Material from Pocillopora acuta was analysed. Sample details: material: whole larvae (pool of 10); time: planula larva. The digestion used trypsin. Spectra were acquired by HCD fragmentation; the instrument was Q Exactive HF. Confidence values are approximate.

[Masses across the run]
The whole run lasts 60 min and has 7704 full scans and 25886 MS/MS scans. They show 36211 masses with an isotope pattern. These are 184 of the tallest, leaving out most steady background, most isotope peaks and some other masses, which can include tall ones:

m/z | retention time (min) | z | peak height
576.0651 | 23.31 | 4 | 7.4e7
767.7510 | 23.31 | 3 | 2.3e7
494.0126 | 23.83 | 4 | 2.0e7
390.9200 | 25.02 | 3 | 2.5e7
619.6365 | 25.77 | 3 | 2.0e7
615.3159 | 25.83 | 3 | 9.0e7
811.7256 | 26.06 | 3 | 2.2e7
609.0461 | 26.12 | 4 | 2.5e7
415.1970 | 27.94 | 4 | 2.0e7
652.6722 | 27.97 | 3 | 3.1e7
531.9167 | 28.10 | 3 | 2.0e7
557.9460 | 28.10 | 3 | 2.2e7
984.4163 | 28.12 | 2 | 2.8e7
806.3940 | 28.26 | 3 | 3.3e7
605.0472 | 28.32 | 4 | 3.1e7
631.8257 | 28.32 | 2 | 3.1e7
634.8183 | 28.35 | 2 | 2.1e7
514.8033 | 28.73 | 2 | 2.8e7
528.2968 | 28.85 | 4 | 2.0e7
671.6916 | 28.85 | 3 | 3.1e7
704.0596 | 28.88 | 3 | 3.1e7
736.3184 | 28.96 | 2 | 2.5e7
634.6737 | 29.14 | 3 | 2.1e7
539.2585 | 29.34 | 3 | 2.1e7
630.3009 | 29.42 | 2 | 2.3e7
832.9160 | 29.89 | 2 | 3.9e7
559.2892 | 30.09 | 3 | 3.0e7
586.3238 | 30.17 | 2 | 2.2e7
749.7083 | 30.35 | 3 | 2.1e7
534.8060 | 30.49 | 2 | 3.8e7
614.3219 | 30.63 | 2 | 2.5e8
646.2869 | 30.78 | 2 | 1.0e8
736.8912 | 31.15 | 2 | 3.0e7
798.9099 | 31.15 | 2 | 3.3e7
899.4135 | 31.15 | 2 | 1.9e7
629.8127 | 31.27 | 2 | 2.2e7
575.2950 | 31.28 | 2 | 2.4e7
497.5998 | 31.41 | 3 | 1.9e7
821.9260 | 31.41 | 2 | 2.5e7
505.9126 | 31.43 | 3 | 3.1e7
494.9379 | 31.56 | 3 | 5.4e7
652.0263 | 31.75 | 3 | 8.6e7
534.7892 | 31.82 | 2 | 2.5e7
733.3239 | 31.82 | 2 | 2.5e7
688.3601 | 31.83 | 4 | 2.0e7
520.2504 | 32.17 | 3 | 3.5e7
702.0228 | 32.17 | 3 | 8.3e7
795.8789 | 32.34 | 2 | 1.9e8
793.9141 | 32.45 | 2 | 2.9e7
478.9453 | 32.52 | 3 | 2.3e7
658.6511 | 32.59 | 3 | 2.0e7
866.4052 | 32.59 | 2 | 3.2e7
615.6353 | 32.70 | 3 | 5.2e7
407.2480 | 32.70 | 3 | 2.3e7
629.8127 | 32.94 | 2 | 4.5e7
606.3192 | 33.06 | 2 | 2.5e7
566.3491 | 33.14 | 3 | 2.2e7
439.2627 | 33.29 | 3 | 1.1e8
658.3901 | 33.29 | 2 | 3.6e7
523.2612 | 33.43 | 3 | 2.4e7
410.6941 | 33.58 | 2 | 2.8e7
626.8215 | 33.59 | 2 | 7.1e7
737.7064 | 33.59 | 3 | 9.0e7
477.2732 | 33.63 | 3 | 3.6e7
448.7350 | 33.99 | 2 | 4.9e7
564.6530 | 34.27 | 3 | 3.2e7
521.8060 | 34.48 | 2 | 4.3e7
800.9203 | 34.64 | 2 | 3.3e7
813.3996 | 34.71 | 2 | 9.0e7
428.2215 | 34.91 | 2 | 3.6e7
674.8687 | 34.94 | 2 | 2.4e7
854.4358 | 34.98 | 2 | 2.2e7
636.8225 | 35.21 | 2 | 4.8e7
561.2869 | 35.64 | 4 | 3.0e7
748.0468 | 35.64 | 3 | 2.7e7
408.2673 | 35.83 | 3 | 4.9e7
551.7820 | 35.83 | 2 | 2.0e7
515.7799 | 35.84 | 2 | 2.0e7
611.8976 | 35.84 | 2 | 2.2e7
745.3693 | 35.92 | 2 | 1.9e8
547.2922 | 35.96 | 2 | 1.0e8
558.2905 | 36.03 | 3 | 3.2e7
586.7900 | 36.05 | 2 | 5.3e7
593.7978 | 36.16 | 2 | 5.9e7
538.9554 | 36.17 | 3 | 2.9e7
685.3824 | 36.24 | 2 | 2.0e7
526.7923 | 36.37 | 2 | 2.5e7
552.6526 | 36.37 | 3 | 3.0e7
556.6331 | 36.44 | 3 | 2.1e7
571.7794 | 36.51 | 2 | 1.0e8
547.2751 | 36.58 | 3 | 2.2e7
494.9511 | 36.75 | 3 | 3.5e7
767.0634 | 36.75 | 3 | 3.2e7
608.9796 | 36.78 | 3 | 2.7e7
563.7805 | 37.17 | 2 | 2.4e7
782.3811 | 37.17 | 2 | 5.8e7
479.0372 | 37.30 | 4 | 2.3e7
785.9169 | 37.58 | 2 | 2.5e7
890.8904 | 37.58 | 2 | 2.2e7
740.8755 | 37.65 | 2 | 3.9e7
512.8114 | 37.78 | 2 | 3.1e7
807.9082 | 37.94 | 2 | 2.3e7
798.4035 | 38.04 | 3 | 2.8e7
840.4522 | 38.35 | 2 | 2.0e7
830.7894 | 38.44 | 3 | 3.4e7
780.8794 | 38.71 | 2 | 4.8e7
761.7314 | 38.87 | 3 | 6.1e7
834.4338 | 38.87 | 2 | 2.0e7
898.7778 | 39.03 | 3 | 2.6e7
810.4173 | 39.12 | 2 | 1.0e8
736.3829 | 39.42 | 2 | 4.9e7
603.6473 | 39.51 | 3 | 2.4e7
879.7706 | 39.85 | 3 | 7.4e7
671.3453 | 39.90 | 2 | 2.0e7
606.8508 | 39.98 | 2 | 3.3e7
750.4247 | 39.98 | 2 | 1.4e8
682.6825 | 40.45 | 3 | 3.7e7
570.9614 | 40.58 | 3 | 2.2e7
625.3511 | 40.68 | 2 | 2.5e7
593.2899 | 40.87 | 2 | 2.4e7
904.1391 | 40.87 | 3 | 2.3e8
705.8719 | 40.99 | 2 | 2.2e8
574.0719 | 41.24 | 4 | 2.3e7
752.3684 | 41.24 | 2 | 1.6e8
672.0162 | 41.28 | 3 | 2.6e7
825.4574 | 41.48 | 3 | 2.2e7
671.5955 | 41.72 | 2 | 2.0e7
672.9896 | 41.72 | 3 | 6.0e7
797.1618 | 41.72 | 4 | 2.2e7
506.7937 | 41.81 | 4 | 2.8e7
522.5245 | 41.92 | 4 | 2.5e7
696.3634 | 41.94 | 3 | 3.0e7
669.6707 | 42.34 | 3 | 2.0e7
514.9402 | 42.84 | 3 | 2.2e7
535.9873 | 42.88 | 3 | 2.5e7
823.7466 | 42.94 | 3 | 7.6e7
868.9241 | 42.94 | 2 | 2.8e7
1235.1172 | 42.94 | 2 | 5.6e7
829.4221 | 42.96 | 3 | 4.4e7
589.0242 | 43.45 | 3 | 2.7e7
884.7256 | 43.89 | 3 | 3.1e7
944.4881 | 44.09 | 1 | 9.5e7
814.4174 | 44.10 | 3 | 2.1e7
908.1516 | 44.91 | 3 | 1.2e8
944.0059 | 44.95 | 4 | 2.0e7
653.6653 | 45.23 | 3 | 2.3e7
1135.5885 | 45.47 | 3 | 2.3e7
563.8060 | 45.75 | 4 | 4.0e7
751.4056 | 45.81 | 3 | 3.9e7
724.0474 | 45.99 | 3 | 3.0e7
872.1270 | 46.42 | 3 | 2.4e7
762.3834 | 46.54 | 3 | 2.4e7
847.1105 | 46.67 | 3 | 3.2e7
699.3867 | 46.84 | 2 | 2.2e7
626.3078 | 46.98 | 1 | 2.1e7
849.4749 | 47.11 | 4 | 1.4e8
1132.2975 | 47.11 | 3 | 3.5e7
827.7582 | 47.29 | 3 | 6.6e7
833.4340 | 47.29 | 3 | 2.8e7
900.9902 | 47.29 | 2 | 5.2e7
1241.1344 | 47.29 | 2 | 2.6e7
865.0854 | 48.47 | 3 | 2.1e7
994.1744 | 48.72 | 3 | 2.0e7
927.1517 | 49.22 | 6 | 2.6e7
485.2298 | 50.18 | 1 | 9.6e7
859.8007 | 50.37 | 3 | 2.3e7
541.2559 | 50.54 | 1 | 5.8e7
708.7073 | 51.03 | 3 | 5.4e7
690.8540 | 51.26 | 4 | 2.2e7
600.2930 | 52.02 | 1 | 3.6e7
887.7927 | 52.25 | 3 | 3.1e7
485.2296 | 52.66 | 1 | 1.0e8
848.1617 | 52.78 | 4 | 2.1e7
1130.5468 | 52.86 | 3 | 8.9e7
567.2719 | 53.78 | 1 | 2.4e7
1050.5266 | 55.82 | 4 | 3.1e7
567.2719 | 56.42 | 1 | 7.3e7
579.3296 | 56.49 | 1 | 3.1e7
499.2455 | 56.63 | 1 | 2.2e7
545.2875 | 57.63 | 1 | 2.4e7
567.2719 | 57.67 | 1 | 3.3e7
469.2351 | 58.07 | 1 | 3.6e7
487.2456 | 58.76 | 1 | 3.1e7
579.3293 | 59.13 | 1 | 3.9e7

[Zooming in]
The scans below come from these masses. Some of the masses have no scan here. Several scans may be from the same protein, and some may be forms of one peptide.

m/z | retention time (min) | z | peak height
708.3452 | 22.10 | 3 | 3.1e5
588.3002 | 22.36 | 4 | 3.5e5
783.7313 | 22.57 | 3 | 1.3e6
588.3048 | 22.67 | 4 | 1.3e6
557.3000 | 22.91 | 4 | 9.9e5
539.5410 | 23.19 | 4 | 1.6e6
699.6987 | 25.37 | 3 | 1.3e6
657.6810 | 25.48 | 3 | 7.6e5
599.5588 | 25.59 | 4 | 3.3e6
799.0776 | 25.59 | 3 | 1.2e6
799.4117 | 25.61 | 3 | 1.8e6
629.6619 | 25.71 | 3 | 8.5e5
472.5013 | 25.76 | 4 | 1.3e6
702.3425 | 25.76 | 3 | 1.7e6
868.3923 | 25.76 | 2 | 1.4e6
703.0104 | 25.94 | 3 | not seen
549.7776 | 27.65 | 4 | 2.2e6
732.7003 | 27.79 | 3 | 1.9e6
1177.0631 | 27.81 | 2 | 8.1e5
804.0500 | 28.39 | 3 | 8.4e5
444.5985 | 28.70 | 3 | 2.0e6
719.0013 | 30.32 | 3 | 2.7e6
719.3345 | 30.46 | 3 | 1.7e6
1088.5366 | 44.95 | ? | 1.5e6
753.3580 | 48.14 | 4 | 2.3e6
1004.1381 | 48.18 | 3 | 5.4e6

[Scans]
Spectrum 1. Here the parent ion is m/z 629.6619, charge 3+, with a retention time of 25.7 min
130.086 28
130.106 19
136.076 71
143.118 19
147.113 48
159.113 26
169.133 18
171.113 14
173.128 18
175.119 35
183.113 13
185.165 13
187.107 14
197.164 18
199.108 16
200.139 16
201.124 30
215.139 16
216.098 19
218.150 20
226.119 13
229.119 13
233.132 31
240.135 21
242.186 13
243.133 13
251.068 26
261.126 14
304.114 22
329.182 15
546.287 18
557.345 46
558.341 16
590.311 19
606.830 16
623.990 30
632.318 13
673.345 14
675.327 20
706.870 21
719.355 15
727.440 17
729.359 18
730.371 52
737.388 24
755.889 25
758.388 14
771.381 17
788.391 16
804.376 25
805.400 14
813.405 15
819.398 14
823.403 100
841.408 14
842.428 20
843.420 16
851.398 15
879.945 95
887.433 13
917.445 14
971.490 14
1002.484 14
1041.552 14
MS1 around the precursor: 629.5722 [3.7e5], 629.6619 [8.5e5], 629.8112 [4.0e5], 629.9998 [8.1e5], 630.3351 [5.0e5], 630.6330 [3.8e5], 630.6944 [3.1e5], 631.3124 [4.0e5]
Peaks accounted for:
147.113,y1
218.150,y2
546.287,y5
675.327,y6
804.376,y7
917.445,y8
730.371,y13^2+
823.403,y15^2+
879.945,y16^2+
242.186,b2
606.830,b11^2+
706.870,b13^2+
771.381,b14^2+
130.086,y1-NH3
200.139,y2-H2O
201.124,y2-NH3
329.182,y3-NH3
623.990,parent-NH3^3+
Shortlist:
- KLADDRSALLEEAEQAK, probable, 90%

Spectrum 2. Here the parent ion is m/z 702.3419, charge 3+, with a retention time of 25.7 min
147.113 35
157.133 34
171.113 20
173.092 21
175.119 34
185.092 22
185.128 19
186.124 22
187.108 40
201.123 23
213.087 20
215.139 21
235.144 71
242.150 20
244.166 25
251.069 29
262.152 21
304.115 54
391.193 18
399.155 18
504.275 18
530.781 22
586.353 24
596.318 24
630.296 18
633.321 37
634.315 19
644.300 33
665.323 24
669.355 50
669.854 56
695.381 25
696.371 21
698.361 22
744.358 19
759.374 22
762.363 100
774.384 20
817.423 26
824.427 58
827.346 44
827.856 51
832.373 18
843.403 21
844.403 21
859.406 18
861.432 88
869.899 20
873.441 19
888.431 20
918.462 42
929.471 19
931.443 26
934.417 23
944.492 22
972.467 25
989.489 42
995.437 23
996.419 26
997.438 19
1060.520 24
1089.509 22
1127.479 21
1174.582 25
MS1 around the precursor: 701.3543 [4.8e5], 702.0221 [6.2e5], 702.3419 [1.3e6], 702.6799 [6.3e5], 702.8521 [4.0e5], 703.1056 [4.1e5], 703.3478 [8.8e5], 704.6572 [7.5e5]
Peaks accounted for:
175.119,y1
262.152,y2
391.193,y3
504.275,y4
633.321,y5
762.363,y6
861.432,y7
989.489,y8
1060.520,y9
1174.582,y10
242.150,b2
759.374,b6
931.443,b8
744.358,y6-H2O
844.403,y7-NH3
972.467,y8-NH3
665.323,y12-NH3^2+
843.403,b7-NH3
Shortlist:
- LQKEMETANAQVEELESR, confident, 99%

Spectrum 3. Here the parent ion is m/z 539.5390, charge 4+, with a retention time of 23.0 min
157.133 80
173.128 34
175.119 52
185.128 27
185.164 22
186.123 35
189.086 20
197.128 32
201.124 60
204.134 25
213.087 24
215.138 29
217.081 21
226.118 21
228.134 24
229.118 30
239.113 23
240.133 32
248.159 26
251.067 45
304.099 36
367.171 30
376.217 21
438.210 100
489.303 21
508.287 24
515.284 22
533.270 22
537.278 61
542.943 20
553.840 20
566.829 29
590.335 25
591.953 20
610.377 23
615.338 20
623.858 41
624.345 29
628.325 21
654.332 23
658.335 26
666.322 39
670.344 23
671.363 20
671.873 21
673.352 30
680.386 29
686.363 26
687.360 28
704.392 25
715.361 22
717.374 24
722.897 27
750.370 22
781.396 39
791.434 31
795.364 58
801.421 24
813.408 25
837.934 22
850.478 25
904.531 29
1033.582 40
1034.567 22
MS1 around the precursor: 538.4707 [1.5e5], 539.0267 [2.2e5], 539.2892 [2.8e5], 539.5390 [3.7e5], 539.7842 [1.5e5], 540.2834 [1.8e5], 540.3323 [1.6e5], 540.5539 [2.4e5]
Peaks accounted for:
204.134,y2
904.531,y8
1033.582,y9
566.829,y10^2+
623.858,y11^2+
680.386,y12^2+
239.113,b2
367.171,b3
438.210,b4
537.278,b5
666.322,b6
795.364,b7
186.123,y2-H2O
508.287,y9-H2O^2+
615.338,y11-NH3^2+
671.873,y12-NH3^2+
673.352,b12-H2O^2+
Shortlist:
- HTQAVEELNVELETTKKGK picked at isotope +1, probable, 90%
- HTQAVEELN[+0.9840]VELETTKKGK, unlikely, 10%
Either deamidation, or the instrument picked a heavier isotope.

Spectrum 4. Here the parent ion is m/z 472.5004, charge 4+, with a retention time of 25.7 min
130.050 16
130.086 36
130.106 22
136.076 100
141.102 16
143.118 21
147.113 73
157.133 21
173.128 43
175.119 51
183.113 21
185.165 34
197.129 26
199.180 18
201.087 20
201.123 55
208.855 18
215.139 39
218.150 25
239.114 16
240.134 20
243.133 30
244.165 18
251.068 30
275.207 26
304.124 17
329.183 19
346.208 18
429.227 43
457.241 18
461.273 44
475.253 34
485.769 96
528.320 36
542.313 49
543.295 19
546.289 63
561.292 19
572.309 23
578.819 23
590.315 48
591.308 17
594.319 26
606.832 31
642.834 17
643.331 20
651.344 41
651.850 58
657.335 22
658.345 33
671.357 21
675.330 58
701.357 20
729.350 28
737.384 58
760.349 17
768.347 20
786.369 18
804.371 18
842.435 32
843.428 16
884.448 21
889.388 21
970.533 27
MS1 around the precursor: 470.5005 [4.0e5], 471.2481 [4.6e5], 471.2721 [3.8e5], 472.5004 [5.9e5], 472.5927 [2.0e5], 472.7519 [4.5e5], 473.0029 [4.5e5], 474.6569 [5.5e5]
The same neutral mass as scan 1, at another charge and at about the same time. The peaks in common include scan 1's b11^2+, y1, y2, y5, y6 and y7.
Peaks accounted for:
147.113,y1
218.150,y2
346.208,y3
475.253,y4
546.289,y5
675.330,y6
804.371,y7
429.227,b8^2+
970.533,b9
485.769,b9^2+
542.313,b10^2+
606.832,b11^2+
671.357,b12^2+
130.086,y1-NH3
201.123,y2-NH3
329.183,y3-NH3
457.241,y4-H2O
786.369,y7-H2O
Shortlist:
- KLADDRSALLEEAEQAK, confident, 99%

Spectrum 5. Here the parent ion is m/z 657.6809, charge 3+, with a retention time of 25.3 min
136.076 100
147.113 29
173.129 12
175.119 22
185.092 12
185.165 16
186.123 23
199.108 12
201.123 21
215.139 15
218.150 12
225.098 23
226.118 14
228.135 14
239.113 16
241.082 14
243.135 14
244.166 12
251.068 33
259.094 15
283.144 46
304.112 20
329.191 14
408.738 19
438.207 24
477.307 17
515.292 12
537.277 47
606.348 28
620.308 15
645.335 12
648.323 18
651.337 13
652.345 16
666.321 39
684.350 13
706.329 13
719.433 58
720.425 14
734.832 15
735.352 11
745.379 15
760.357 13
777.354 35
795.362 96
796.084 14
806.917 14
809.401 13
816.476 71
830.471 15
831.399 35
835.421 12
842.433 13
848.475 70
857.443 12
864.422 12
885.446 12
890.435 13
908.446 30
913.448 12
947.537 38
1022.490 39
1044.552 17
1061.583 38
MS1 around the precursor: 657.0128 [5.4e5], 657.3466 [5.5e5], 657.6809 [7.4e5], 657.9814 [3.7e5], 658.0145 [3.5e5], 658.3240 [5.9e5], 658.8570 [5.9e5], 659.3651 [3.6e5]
Peaks accounted for:
147.113,y1
477.307,y4
606.348,y5
719.433,y6
848.475,y7
947.537,y8
1061.583,y9
239.113,b2
438.207,b4
537.277,b5
666.321,b6
795.362,b7
908.446,b8
1022.490,b9
830.471,y7-H2O
1044.552,y9-NH3
857.443,y15-NH3^2+
777.354,b7-H2O
890.435,b8-H2O
651.337,parent-NH3^3+
215.139,int EL-CO
228.135,int LN
241.082,int EE-H2O
243.135,int EL
259.094,int EE
Shortlist:
- HTQAVEELNVELETTKK picked at isotope +2, confident, 99%

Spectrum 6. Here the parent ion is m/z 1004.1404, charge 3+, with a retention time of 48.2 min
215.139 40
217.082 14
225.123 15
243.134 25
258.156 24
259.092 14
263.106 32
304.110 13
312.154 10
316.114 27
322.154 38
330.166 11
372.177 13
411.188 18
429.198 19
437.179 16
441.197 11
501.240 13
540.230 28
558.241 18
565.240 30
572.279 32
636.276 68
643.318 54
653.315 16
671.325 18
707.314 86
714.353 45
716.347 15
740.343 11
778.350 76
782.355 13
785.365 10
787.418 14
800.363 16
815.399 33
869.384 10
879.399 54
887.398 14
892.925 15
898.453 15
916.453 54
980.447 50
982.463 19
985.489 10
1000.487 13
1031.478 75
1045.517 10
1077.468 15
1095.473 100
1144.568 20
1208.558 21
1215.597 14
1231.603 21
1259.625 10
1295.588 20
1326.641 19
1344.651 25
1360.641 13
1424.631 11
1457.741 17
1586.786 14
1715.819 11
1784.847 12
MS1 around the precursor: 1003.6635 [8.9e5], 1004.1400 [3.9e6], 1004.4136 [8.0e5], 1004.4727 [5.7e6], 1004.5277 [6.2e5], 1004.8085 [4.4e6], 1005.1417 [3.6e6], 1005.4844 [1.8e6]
Peaks accounted for:
322.154,y2
437.179,y3
565.240,y4
636.276,y5
707.314,y6
778.350,y7
879.399,y8
980.447,y9
1095.473,y10
1208.558,y11
1295.588,y12
1424.631,y13
243.134,b2
429.198,b4
558.241,b5
671.325,b6
800.363,b7
887.398,b8
1000.487,b9
1344.651,b12
1457.741,b13
1586.786,b14
1715.819,b15
258.156,y2-CH4SO
501.240,y4-CH4SO
572.279,y5-CH4SO
643.318,y6-CH4SO
714.353,y7-CH4SO
815.399,y8-CH4SO
916.453,y9-CH4SO
1031.478,y10-CH4SO
1077.468,y10-H2O
1360.641,y13-CH4SO
225.123,b2-H2O
411.188,b4-H2O
540.230,b5-H2O
653.315,b6-H2O
782.355,b7-H2O
869.384,b8-H2O
982.463,b9-H2O
1326.641,b12-H2O
1784.847,b16-H2O
892.925,b16-H2O^2+
215.139,a2
217.082,int ES
259.092,int EE
312.154,int LES-H2O
316.114,int GEE
330.166,int LES
372.177,int EEL
Shortlist:
- ELGEELESLKSELEESIDTTAAAQDM[+15.9949]R, confident, 99%

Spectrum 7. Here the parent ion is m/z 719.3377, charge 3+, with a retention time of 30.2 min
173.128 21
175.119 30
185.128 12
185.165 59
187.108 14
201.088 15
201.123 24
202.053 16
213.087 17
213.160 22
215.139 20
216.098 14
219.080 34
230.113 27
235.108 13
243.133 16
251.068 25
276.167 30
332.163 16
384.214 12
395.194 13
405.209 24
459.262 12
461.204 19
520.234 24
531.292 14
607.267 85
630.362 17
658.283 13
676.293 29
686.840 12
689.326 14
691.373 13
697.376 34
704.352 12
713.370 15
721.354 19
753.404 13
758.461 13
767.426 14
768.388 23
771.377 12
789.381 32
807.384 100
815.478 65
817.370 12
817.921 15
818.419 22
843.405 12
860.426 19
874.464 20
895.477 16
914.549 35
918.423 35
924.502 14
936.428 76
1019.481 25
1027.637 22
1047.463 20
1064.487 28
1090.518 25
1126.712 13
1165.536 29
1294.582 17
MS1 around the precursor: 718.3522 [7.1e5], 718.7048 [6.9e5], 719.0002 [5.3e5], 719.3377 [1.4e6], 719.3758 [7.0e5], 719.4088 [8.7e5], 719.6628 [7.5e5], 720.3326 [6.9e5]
Peaks accounted for:
175.119,y1
276.167,y2
405.209,y3
520.234,y4
607.267,y5
807.384,y7
936.428,y8
1064.487,y9
1165.536,y10
1294.582,y11
219.080,b2
332.163,b3
461.204,b4
676.293,b6
789.381,b7
860.426,b8
1090.518,b10
395.194,y7-H2O^2+
918.423,y8-H2O
1047.463,y9-NH3
658.283,b6-H2O
771.377,b7-H2O
173.128,int SL-CO
185.128,int LA
201.088,int AE
201.123,int SL
215.139,int LE-CO
216.098,int SQ
230.113,int TQ
243.133,int LE
Shortlist:
- AM[+15.9949]LESQLAETQESLSDETR picked at isotope +2, confident, 99%

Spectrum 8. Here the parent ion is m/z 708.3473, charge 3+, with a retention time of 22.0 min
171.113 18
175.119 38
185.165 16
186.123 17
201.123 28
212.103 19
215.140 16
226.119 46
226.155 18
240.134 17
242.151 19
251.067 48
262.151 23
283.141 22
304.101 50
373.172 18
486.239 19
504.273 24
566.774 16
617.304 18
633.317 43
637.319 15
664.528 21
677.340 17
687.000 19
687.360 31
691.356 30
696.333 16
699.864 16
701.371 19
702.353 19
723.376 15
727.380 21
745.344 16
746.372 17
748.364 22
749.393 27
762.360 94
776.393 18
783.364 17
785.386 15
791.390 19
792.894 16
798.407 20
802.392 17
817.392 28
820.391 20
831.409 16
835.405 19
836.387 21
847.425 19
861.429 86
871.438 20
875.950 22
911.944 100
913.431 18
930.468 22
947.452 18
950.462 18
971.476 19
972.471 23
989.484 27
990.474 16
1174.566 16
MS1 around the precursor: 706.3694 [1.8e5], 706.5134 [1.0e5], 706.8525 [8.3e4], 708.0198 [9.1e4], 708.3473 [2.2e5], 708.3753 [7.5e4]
Peaks accounted for:
175.119,y1
262.151,y2
504.273,y4
633.317,y5
762.360,y6
861.429,y7
989.484,y8
1174.566,y10
242.151,b2
947.452,b8
566.774,b10^2+
745.344,y6-NH3
373.172,y6-NH3^2+
971.476,y8-H2O
972.471,y8-NH3
486.239,y8-H2O^2+
Shortlist:
- LQKEM[+15.9949]ETANAQVEELESR picked at isotope +2, confident, 99%

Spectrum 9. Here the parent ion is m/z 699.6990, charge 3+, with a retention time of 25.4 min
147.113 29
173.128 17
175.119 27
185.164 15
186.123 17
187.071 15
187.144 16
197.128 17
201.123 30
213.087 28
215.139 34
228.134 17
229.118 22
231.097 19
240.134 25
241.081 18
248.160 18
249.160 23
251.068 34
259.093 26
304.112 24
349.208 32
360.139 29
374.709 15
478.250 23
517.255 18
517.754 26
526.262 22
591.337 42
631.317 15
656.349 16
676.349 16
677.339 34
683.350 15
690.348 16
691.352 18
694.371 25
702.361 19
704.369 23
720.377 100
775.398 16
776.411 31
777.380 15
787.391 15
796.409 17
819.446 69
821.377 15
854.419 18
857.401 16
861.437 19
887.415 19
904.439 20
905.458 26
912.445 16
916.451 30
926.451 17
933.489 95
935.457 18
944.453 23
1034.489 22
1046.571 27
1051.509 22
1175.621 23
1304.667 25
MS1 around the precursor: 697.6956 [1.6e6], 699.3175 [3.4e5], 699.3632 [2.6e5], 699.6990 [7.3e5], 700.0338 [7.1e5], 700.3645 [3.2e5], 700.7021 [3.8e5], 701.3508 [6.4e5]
Peaks accounted for:
147.113,y1
248.160,y2
349.208,y3
478.250,y4
591.337,y5
720.377,y6
819.446,y7
933.489,y8
1046.571,y9
1175.621,y10
1304.667,y11
702.361,y12^2+
1051.509,b9
526.262,b9^2+
240.134,b2-NH3
676.349,b6-H2O
677.339,b6-NH3
776.411,b7-NH3
1034.489,b9-NH3
517.255,b9-H2O^2+
517.754,b9-NH3^2+
631.317,b11-NH3^2+
201.123,int VE-CO
213.087,int ET-H2O
228.134,int LN
229.118,int VE
231.097,int ET
241.081,int EE-H2O
259.093,int EE
Shortlist:
- QKHTQAVEELNVELETTK, confident, 99%

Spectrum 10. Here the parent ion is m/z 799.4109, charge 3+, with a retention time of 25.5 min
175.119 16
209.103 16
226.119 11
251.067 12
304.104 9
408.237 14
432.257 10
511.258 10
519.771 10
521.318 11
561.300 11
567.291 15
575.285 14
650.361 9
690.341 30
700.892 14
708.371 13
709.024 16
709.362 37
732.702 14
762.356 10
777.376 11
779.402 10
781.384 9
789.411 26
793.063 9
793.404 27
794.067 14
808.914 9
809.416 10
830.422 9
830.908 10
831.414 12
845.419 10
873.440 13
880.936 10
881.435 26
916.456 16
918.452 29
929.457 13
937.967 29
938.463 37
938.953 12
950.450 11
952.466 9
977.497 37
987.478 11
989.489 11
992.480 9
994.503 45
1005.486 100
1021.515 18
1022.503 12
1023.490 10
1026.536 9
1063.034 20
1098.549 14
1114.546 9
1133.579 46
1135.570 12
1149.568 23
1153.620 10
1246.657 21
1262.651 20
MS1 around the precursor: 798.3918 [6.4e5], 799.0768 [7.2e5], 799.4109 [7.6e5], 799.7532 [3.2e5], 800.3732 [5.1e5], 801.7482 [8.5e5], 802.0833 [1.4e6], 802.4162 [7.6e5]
Peaks accounted for:
175.119,y1
432.257,y4
561.300,y5
690.341,y6
789.411,y7
918.452,y8
1005.486,y9
1133.579,y10
567.291,y10^2+
1246.657,y11
808.914,y15^2+
873.440,y16^2+
937.967,y17^2+
994.503,y18^2+
1063.034,y19^2+
709.024,y19^3+
1098.549,y20^2+
732.702,y20^3+
408.237,b4
521.318,b5
650.361,b6
779.402,b7
1021.515,b10
511.258,b10^2+
1149.568,b11
575.285,b11^2+
1262.651,b12
987.478,y9-H2O
929.457,y17-NH3^2+
793.404,parent-NH3^3+
209.103,int AH
709.362,y19^3+ isotope
809.416,y15^2+ isotope
938.463,y17^2+ isotope
Shortlist:
- AKAHLEEGNAQLKSEVEELGSR picked at isotope +1, confident, 99%

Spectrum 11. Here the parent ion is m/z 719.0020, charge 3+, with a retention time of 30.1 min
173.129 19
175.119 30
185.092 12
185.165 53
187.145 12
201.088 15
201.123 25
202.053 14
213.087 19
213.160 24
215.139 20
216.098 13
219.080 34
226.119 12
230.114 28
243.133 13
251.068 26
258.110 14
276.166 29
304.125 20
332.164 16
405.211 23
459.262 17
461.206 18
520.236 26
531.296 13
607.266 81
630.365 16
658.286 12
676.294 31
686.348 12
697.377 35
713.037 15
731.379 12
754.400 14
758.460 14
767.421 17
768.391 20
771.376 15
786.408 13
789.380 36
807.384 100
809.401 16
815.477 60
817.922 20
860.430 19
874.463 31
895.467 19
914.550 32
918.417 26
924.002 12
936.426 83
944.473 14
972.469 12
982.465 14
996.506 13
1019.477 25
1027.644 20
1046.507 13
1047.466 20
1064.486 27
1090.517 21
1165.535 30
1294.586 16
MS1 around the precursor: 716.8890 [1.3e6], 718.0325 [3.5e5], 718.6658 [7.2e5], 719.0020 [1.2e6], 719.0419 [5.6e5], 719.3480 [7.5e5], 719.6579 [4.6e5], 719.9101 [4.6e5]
Peaks accounted for:
175.119,y1
276.166,y2
405.211,y3
520.236,y4
607.266,y5
807.384,y7
936.426,y8
1064.486,y9
1165.535,y10
1294.586,y11
219.080,b2
332.164,b3
461.206,b4
676.294,b6
789.380,b7
1090.517,b10
918.417,y8-H2O
1047.466,y9-NH3
658.286,b6-H2O
771.376,b7-H2O
173.129,int SL-CO
201.088,int AE
201.123,int SL
215.139,int LE-CO
216.098,int SQ
230.114,int TQ
243.133,int LE
258.110,int QE
Shortlist:
- AM[+15.9949]LESQLAETQESLSDETR picked at isotope +1, confident, 99%

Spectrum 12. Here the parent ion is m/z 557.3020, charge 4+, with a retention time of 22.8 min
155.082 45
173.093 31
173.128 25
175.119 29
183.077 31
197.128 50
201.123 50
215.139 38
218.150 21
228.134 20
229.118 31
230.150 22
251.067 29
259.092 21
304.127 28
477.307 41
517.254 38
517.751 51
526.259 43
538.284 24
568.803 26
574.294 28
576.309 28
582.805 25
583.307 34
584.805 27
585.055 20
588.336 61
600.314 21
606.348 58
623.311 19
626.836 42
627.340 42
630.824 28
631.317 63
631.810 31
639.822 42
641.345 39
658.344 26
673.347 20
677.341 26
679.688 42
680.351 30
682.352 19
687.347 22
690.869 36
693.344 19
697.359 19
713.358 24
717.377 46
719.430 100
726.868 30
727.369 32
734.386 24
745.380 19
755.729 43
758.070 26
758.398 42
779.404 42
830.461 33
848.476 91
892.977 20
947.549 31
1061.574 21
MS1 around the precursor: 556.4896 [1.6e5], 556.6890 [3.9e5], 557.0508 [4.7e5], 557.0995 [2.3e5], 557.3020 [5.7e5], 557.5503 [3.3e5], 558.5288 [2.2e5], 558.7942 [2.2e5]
Peaks accounted for:
477.307,y4
606.348,y5
719.430,y6
848.476,y7
947.549,y8
1061.574,y9
526.259,b9^2+
582.805,b10^2+
639.822,b11^2+
230.150,y4-H2O^2+
588.336,y5-H2O
830.461,y7-H2O
677.341,b6-NH3
517.254,b9-H2O^2+
517.751,b9-NH3^2+
574.294,b10-NH3^2+
630.824,b11-H2O^2+
631.317,b11-NH3^2+
680.351,b12-H2O^2+
745.380,b13-NH3^2+
583.307,b10^2+ isotope
Shortlist:
- QKHTQAVEELNVELETTKK picked at isotope +1, probable, 90%

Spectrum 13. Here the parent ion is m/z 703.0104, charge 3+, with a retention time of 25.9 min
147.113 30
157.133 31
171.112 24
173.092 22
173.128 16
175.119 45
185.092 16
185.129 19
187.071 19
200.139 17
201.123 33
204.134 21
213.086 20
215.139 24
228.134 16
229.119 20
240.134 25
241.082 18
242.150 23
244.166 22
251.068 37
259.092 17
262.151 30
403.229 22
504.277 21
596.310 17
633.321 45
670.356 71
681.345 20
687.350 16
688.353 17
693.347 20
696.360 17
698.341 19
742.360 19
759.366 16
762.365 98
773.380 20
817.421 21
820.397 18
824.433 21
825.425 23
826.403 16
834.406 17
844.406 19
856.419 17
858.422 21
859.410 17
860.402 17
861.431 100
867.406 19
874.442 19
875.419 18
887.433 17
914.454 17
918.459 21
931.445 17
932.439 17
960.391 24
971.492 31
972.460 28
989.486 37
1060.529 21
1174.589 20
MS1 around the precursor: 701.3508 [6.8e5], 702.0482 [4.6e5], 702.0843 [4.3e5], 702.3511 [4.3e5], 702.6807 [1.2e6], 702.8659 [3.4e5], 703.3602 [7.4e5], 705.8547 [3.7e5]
Peaks accounted for:
175.119,y1
262.151,y2
504.277,y4
633.321,y5
762.365,y6
861.431,y7
989.486,y8
1060.529,y9
932.439,y16^2+
242.150,b2
759.366,b6
931.445,b8
844.406,y7-NH3
971.492,y8-H2O
972.460,y8-NH3
Shortlist:
- LQKEMETANAQVEELESR picked at isotope +2, confident, 98%

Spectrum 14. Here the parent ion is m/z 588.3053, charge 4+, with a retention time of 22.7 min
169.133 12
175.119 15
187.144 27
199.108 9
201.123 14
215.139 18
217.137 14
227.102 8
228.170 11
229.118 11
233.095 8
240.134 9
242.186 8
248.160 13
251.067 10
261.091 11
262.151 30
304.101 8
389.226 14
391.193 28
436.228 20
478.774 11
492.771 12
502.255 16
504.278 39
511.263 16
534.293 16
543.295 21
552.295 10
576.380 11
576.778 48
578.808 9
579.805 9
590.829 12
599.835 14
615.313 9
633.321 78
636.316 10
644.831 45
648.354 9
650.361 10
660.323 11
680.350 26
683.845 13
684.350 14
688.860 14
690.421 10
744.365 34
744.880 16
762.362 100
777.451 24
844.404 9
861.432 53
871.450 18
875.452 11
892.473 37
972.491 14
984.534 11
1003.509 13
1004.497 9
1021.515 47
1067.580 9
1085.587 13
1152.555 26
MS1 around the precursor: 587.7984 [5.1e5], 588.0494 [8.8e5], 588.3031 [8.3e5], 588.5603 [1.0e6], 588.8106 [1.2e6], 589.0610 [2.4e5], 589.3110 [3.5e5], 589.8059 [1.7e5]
Peaks accounted for:
175.119,y1
262.151,y2
391.193,y3
504.278,y4
633.321,y5
762.362,y6
861.432,y7
228.170,b2
552.295,b9^2+
644.831,b11^2+
680.350,b12^2+
615.313,y5-H2O
844.404,y7-NH3
578.808,b10-H2O^2+
636.316,b11-NH3^2+
201.123,int VE-CO
229.118,int VE
242.186,int KL
Shortlist:
- VKLQKEM[+15.9949]ETANAQVEELESR picked at isotope +2, probable, 95%

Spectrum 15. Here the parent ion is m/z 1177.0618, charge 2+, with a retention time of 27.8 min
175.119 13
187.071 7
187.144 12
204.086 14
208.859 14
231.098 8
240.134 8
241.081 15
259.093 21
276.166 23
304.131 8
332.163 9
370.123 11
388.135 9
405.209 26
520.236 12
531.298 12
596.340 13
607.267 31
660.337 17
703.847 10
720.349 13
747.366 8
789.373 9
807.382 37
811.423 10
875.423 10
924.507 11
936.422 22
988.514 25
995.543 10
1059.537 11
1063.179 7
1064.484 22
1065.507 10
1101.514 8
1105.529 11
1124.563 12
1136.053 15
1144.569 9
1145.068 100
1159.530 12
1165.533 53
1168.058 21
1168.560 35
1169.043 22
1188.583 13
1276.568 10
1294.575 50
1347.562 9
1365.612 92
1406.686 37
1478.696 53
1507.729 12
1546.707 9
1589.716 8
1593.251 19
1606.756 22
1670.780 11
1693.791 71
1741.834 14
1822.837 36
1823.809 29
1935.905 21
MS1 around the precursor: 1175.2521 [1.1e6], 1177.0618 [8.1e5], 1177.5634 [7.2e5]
Peaks accounted for:
175.119,y1
276.166,y2
405.209,y3
520.236,y4
607.267,y5
720.349,y6
807.382,y7
936.422,y8
1064.484,y9
1165.533,y10
1294.575,y11
1365.612,y12
1478.696,y13
1606.756,y14
1693.791,y15
1822.837,y16
1935.905,y17
531.298,b5
660.337,b6
747.366,b7
875.423,b8
988.514,b9
1059.537,b10
1188.583,b11
789.373,y7-H2O
1276.568,y11-H2O
1589.716,y14-NH3
596.340,b6-CH4SO
1145.068,parent-CH4SO^2+
1168.058,parent-H2O^2+
1168.560,parent-NH3^2+
231.098,int ET
332.163,int AM[+15.9949]L
Shortlist:
- AKAM[+15.9949]LESQLAETQESLSDETR, confident, 99%

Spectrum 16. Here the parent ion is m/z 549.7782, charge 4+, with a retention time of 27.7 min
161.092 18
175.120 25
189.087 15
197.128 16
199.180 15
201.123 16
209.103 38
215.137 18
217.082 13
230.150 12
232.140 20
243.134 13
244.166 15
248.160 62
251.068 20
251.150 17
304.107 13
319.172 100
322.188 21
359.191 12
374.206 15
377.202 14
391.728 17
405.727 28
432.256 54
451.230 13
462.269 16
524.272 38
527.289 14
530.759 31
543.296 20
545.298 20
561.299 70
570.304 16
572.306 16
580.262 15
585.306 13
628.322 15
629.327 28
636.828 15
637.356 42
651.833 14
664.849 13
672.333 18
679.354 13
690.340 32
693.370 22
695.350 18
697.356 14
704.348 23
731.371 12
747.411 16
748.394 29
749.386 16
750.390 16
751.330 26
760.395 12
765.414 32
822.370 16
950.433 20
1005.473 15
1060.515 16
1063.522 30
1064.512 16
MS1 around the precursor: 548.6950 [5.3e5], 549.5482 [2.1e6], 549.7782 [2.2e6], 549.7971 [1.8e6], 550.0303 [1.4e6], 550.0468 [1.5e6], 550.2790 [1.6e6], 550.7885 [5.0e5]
Peaks accounted for:
175.120,y1
319.172,y3
432.256,y4
561.299,y5
690.340,y6
1005.473,y9
209.103,b2
322.188,b3
451.230,b4
580.262,b5
751.330,b7
822.370,b8
950.433,b9
1063.522,b10
704.348,b13^2+
543.296,y5-H2O
672.333,y6-H2O
679.354,y12-NH3^2+
695.350,b13-H2O^2+
Shortlist:
- AHLEEGNAQLKSEVEELGSR, confident, 99%

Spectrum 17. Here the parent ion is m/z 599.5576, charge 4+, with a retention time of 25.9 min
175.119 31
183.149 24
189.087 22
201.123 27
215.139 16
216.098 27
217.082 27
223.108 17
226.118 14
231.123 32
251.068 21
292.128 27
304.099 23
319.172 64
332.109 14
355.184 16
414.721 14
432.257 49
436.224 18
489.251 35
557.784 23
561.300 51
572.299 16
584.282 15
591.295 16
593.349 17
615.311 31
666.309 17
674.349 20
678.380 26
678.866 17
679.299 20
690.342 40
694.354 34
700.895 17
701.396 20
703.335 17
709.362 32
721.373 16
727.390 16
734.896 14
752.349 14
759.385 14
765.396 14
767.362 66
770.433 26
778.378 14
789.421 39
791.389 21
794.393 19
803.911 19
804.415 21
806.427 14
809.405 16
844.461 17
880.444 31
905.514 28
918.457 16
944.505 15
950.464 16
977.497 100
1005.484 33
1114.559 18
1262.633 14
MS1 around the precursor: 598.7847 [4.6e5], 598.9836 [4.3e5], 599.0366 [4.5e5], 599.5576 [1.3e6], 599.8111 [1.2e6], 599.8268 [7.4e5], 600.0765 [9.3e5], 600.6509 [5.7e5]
Relative to scan 16, this peptide measures about 199.12 Da heavier. Recurring here: that scan's y1, y3, y4, y5, y6 and y9. Shifted by that mass, divided by the ion's charge: that scan's b7 to 950.464 (b9 here), b10 to 1262.633 (b12 here), b13^2+ to 803.911 (b15^2+ here).
Peaks accounted for:
175.119,y1
319.172,y3
432.257,y4
561.300,y5
690.342,y6
789.421,y7
918.457,y8
1005.484,y9
950.464,b9
1262.633,b12
803.911,b15^2+
678.866,y12-H2O^2+
804.415,b15^2+ isotope
Shortlist:
- AKAHLEEGNAQLKSEVEELGSR, probable, 90%

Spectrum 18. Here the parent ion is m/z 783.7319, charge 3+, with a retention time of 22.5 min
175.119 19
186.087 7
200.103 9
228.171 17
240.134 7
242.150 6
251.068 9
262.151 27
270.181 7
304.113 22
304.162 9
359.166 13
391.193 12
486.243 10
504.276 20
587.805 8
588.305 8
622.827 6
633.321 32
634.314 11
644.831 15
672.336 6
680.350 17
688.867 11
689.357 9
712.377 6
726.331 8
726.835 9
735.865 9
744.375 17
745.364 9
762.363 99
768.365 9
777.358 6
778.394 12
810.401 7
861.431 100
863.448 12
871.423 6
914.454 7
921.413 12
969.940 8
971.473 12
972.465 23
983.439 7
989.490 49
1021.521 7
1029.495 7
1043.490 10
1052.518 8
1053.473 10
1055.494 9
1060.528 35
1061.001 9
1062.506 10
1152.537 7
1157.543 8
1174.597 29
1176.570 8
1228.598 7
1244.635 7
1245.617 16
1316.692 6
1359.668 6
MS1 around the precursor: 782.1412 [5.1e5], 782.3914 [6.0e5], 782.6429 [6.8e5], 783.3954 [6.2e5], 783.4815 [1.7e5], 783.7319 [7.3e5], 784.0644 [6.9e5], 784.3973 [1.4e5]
Peaks accounted for:
175.119,y1
262.151,y2
391.193,y3
504.276,y4
633.321,y5
762.363,y6
861.431,y7
989.490,y8
1060.528,y9
1245.617,y11
1061.001,y18^2+
228.171,b2
587.805,b10^2+
644.831,b11^2+
680.350,b12^2+
744.375,b13^2+
971.473,y8-H2O
972.465,y8-NH3
486.243,y8-H2O^2+
1043.490,y9-NH3
1157.543,y10-NH3
735.865,b13-NH3^2+
1174.597,parent^2+
186.087,int AN
200.103,int AQ
242.150,int LQ
588.305,b10^2+ isotope
Shortlist:
- VKLQKEM[+15.9949]ETANAQVEELESR picked at isotope +1, confident, 99%

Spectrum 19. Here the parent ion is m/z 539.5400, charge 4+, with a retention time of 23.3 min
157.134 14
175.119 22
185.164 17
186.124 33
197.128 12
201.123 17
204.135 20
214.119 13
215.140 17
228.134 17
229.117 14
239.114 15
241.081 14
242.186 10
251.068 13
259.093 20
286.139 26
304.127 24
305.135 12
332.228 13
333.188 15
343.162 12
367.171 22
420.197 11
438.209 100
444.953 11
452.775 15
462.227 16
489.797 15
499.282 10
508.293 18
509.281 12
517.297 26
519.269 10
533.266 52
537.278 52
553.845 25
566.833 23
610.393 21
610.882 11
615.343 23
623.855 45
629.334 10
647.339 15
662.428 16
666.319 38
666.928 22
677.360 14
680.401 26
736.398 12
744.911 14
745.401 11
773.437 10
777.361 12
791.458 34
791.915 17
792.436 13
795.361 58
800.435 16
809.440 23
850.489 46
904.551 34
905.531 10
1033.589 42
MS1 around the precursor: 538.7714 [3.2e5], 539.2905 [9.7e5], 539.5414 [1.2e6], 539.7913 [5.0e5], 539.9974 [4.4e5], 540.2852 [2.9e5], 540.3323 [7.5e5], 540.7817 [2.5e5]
Peaks accounted for:
204.135,y2
332.228,y3
662.428,y6
791.458,y7
904.551,y8
452.775,y8^2+
1033.589,y9
517.297,y9^2+
566.833,y10^2+
623.855,y11^2+
680.401,y12^2+
744.911,y13^2+
809.440,y14^2+
239.114,b2
367.171,b3
438.209,b4
537.278,b5
666.319,b6
795.361,b7
186.124,y2-H2O
508.293,y9-H2O^2+
615.343,y11-NH3^2+
736.398,y13-NH3^2+
800.435,y14-H2O^2+
420.197,b4-H2O
519.269,b5-H2O
777.361,b7-H2O
509.281,a5
201.123,int VE-CO
214.119,int NV
228.134,int LN
229.117,int VE
241.081,int EE-H2O
259.093,int EE
343.162,int NVE
Shortlist:
- HTQAVEELNVELETTKKGK picked at isotope +1, confident, 99%

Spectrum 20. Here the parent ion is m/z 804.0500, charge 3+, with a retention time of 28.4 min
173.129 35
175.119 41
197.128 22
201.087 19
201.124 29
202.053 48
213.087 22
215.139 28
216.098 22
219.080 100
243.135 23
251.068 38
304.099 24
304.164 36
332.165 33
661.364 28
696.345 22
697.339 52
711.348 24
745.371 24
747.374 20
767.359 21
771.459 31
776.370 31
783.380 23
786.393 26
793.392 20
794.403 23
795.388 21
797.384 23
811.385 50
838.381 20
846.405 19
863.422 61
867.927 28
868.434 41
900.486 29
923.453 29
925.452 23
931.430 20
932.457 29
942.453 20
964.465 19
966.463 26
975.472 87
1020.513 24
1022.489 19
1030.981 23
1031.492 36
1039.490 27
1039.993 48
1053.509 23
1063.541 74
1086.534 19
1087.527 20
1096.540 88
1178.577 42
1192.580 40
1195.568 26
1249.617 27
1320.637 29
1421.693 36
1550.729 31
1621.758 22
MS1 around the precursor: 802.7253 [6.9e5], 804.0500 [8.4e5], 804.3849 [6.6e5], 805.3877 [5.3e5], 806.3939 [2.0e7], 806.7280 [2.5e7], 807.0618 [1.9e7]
Peaks accounted for:
661.364,y5
863.422,y7
1063.541,y9
1192.580,y10
1320.637,y11
1421.693,y12
711.348,y12^2+
1550.729,y13
1621.758,y14
811.385,y14^2+
867.927,y15^2+
975.472,y17^2+
1039.993,y18^2+
1096.540,y19^2+
219.080,b2
332.165,b3
846.405,y7-NH3
767.359,y13-NH3^2+
923.453,y16-NH3^2+
966.463,y17-H2O^2+
1030.981,y18-H2O^2+
1031.492,y18-NH3^2+
1087.527,y19-H2O^2+
173.129,int SL-CO
201.087,int AE
201.124,int SL
215.139,int LE-CO
216.098,int SQ
243.135,int LE
868.434,y15^2+ isotope
Shortlist:
- AM[+15.9949]LESQLAETQESLSDETRQK, confident, 99%

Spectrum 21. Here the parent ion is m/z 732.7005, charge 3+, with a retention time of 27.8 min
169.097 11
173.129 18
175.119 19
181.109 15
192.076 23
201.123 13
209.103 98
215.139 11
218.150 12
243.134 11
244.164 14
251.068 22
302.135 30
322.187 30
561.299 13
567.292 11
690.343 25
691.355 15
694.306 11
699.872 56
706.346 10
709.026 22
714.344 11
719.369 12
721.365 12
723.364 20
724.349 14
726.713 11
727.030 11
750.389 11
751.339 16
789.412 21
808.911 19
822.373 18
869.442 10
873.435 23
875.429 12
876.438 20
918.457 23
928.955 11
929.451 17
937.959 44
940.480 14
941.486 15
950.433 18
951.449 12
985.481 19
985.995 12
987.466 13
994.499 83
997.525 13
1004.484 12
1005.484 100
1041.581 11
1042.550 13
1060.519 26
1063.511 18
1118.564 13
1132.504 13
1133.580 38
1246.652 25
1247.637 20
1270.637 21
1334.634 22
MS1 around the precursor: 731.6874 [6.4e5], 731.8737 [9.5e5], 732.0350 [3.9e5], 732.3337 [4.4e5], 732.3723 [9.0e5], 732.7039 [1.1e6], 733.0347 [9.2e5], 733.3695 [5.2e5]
Same neutral mass as scan 16, in a different charge state and at about the same time. The peaks in common include that scan's b7, b8, b9, b10, y1, y5, y6 and y9.
Peaks accounted for:
175.119,y1
561.299,y5
690.343,y6
789.412,y7
918.457,y8
1005.484,y9
1133.580,y10
567.292,y10^2+
1246.652,y11
808.911,y15^2+
873.435,y16^2+
937.959,y17^2+
994.499,y18^2+
709.026,y19^3+
209.103,b2
322.187,b3
751.339,b7
822.373,b8
950.433,b9
1063.511,b10
987.466,y9-H2O
928.955,y17-H2O^2+
929.451,y17-NH3^2+
985.995,y18-NH3^2+
181.109,a2
727.030,parent-NH3^3+
215.139,int LE-CO
243.134,int LE
Shortlist:
- AHLEEGNAQLKSEVEELGSR, confident, 99%

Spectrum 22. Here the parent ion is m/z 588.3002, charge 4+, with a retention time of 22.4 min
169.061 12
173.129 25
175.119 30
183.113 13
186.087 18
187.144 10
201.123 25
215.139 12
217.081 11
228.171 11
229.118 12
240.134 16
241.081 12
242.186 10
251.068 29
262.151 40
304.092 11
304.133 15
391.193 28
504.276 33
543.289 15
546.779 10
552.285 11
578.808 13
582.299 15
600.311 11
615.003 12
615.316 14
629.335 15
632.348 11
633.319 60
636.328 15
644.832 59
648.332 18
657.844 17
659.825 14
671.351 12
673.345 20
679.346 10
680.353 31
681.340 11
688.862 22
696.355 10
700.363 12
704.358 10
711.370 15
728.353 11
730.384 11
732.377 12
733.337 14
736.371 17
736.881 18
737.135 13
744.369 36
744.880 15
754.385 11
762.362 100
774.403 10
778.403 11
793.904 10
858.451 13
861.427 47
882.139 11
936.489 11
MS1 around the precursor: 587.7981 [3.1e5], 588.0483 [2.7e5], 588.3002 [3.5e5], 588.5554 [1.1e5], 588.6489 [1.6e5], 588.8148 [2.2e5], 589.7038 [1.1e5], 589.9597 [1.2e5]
Peaks accounted for:
175.119,y1
262.151,y2
391.193,y3
504.276,y4
633.319,y5
762.362,y6
861.427,y7
228.171,b2
552.285,b9^2+
644.832,b11^2+
680.353,b12^2+
744.369,b13^2+
793.904,b14^2+
696.355,b18^3+
615.316,y5-H2O
543.289,b9-H2O^2+
578.808,b10-H2O^2+
636.328,b11-NH3^2+
671.351,b12-H2O^2+
186.087,int AN
201.123,int VE-CO
217.081,int ES
229.118,int VE
242.186,int KL
Shortlist:
- VKLQKEM[+15.9949]ETANAQVEELESR picked at isotope +2, confident, 99%

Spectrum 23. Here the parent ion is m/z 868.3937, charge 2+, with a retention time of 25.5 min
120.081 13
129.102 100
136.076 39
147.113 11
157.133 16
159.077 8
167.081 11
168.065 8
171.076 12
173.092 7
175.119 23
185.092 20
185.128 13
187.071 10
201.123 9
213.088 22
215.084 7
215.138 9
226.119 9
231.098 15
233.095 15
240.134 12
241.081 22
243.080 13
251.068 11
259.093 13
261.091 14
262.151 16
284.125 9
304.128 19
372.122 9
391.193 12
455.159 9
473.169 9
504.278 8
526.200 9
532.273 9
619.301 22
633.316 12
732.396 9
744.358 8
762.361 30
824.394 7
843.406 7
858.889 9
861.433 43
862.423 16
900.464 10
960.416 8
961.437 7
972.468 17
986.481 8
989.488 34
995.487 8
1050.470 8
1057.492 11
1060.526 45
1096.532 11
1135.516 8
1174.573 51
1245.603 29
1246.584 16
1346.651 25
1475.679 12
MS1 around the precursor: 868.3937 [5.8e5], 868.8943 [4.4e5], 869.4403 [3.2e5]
Against scan 2, this peptide measures about 369.23 Da lighter. Recurring here: that scan's y3, y4, y5, y6, y7, y8, y9 and y10.
Peaks accounted for:
175.119,y1
262.151,y2
391.193,y3
504.278,y4
633.316,y5
762.361,y6
861.433,y7
989.488,y8
1060.526,y9
1174.573,y10
1245.603,y11
1346.651,y12
1475.679,y13
261.091,b2
744.358,y6-H2O
972.468,y8-NH3
243.080,b2-H2O
372.122,b3-H2O
473.169,b4-H2O
233.095,a2
173.092,int TA
213.088,int ET-H2O
231.098,int ET
241.081,int EE-H2O
259.093,int EE
Shortlist:
- EMETANAQVEELESR, confident, 99%

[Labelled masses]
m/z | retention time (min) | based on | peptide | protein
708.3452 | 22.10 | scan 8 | LQKEM[+15.9949]ETANAQVEELESR picked at isotope +2 | Myosin motor domain-containing protein (A0A3M6UZZ8)
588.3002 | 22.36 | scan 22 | VKLQKEM[+15.9949]ETANAQVEELESR picked at isotope +2 | Myosin motor domain-containing protein (A0A3M6UZZ8)
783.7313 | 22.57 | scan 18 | VKLQKEM[+15.9949]ETANAQVEELESR picked at isotope +1 | Myosin motor domain-containing protein (A0A3M6UZZ8)
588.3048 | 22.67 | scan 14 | VKLQKEM[+15.9949]ETANAQVEELESR picked at isotope +2 | Myosin motor domain-containing protein (A0A3M6UZZ8)
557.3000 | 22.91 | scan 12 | QKHTQAVEELNVELETTKK picked at isotope +1 | Myosin motor domain-containing protein (A0A3M6UZZ8)
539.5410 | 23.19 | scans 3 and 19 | HTQAVEELNVELETTKKGK picked at isotope +1 | Myosin motor domain-containing protein (A0A3M6UZZ8)
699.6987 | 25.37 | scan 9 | QKHTQAVEELNVELETTK | Myosin motor domain-containing protein (A0A3M6UZZ8)
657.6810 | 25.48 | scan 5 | HTQAVEELNVELETTKK picked at isotope +2 | Myosin motor domain-containing protein (A0A3M6UZZ8)
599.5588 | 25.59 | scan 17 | AKAHLEEGNAQLKSEVEELGSR | Myosin motor domain-containing protein (A0A3M6UZZ8)
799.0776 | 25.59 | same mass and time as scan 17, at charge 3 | AKAHLEEGNAQLKSEVEELGSR | Myosin motor domain-containing protein (A0A3M6UZZ8)
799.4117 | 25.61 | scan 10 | AKAHLEEGNAQLKSEVEELGSR picked at isotope +1 | Myosin motor domain-containing protein (A0A3M6UZZ8)
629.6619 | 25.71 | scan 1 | KLADDRSALLEEAEQAK | Myosin motor domain-containing protein (A0A3M6UZZ8)
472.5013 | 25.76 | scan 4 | KLADDRSALLEEAEQAK | Myosin motor domain-containing protein (A0A3M6UZZ8)
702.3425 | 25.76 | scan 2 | LQKEMETANAQVEELESR | Myosin motor domain-containing protein (A0A3M6UZZ8)
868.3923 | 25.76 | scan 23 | EMETANAQVEELESR | Myosin motor domain-containing protein (A0A3M6UZZ8)
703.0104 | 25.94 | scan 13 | LQKEMETANAQVEELESR picked at isotope +2 | Myosin motor domain-containing protein (A0A3M6UZZ8)
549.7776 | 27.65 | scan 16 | AHLEEGNAQLKSEVEELGSR | Myosin motor domain-containing protein (A0A3M6UZZ8)
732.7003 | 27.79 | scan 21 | AHLEEGNAQLKSEVEELGSR | Myosin motor domain-containing protein (A0A3M6UZZ8)
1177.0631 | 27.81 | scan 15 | AKAM[+15.9949]LESQLAETQESLSDETR | Myosin motor domain-containing protein (A0A3M6UZZ8)
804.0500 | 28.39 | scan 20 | AM[+15.9949]LESQLAETQESLSDETRQK | Myosin motor domain-containing protein (A0A3M6UZZ8)
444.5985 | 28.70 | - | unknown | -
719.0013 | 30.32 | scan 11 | AM[+15.9949]LESQLAETQESLSDETR picked at isotope +1 | Myosin motor domain-containing protein (A0A3M6UZZ8)
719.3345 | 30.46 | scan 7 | AM[+15.9949]LESQLAETQESLSDETR picked at isotope +2 | Myosin motor domain-containing protein (A0A3M6UZZ8)
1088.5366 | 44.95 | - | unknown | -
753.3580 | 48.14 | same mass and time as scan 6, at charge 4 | ELGEELESLKSELEESIDTTAAAQDM[+15.9949]R | Myosin motor domain-containing protein (A0A3M6UZZ8)
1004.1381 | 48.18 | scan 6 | ELGEELESLKSELEESIDTTAAAQDM[+15.9949]R | Myosin motor domain-containing protein (A0A3M6UZZ8)

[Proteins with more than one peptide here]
- Scans 1, 2, 3, 4, 5, 6, 7, 8, 9, 10, 11, 12, 13, 14, 15, 16, 17, 18, 19, 20, 21, 22 and 23: 14 peptides of Myosin motor domain-containing protein (pdam_00005731, A0A3M6UZZ8, Pocillopora damicornis). These scans cover residues 1147-1173, 1203-1223, 1229-1250, 1287-1306, 1313-1335 and 1382-1398 of its 1976 residues.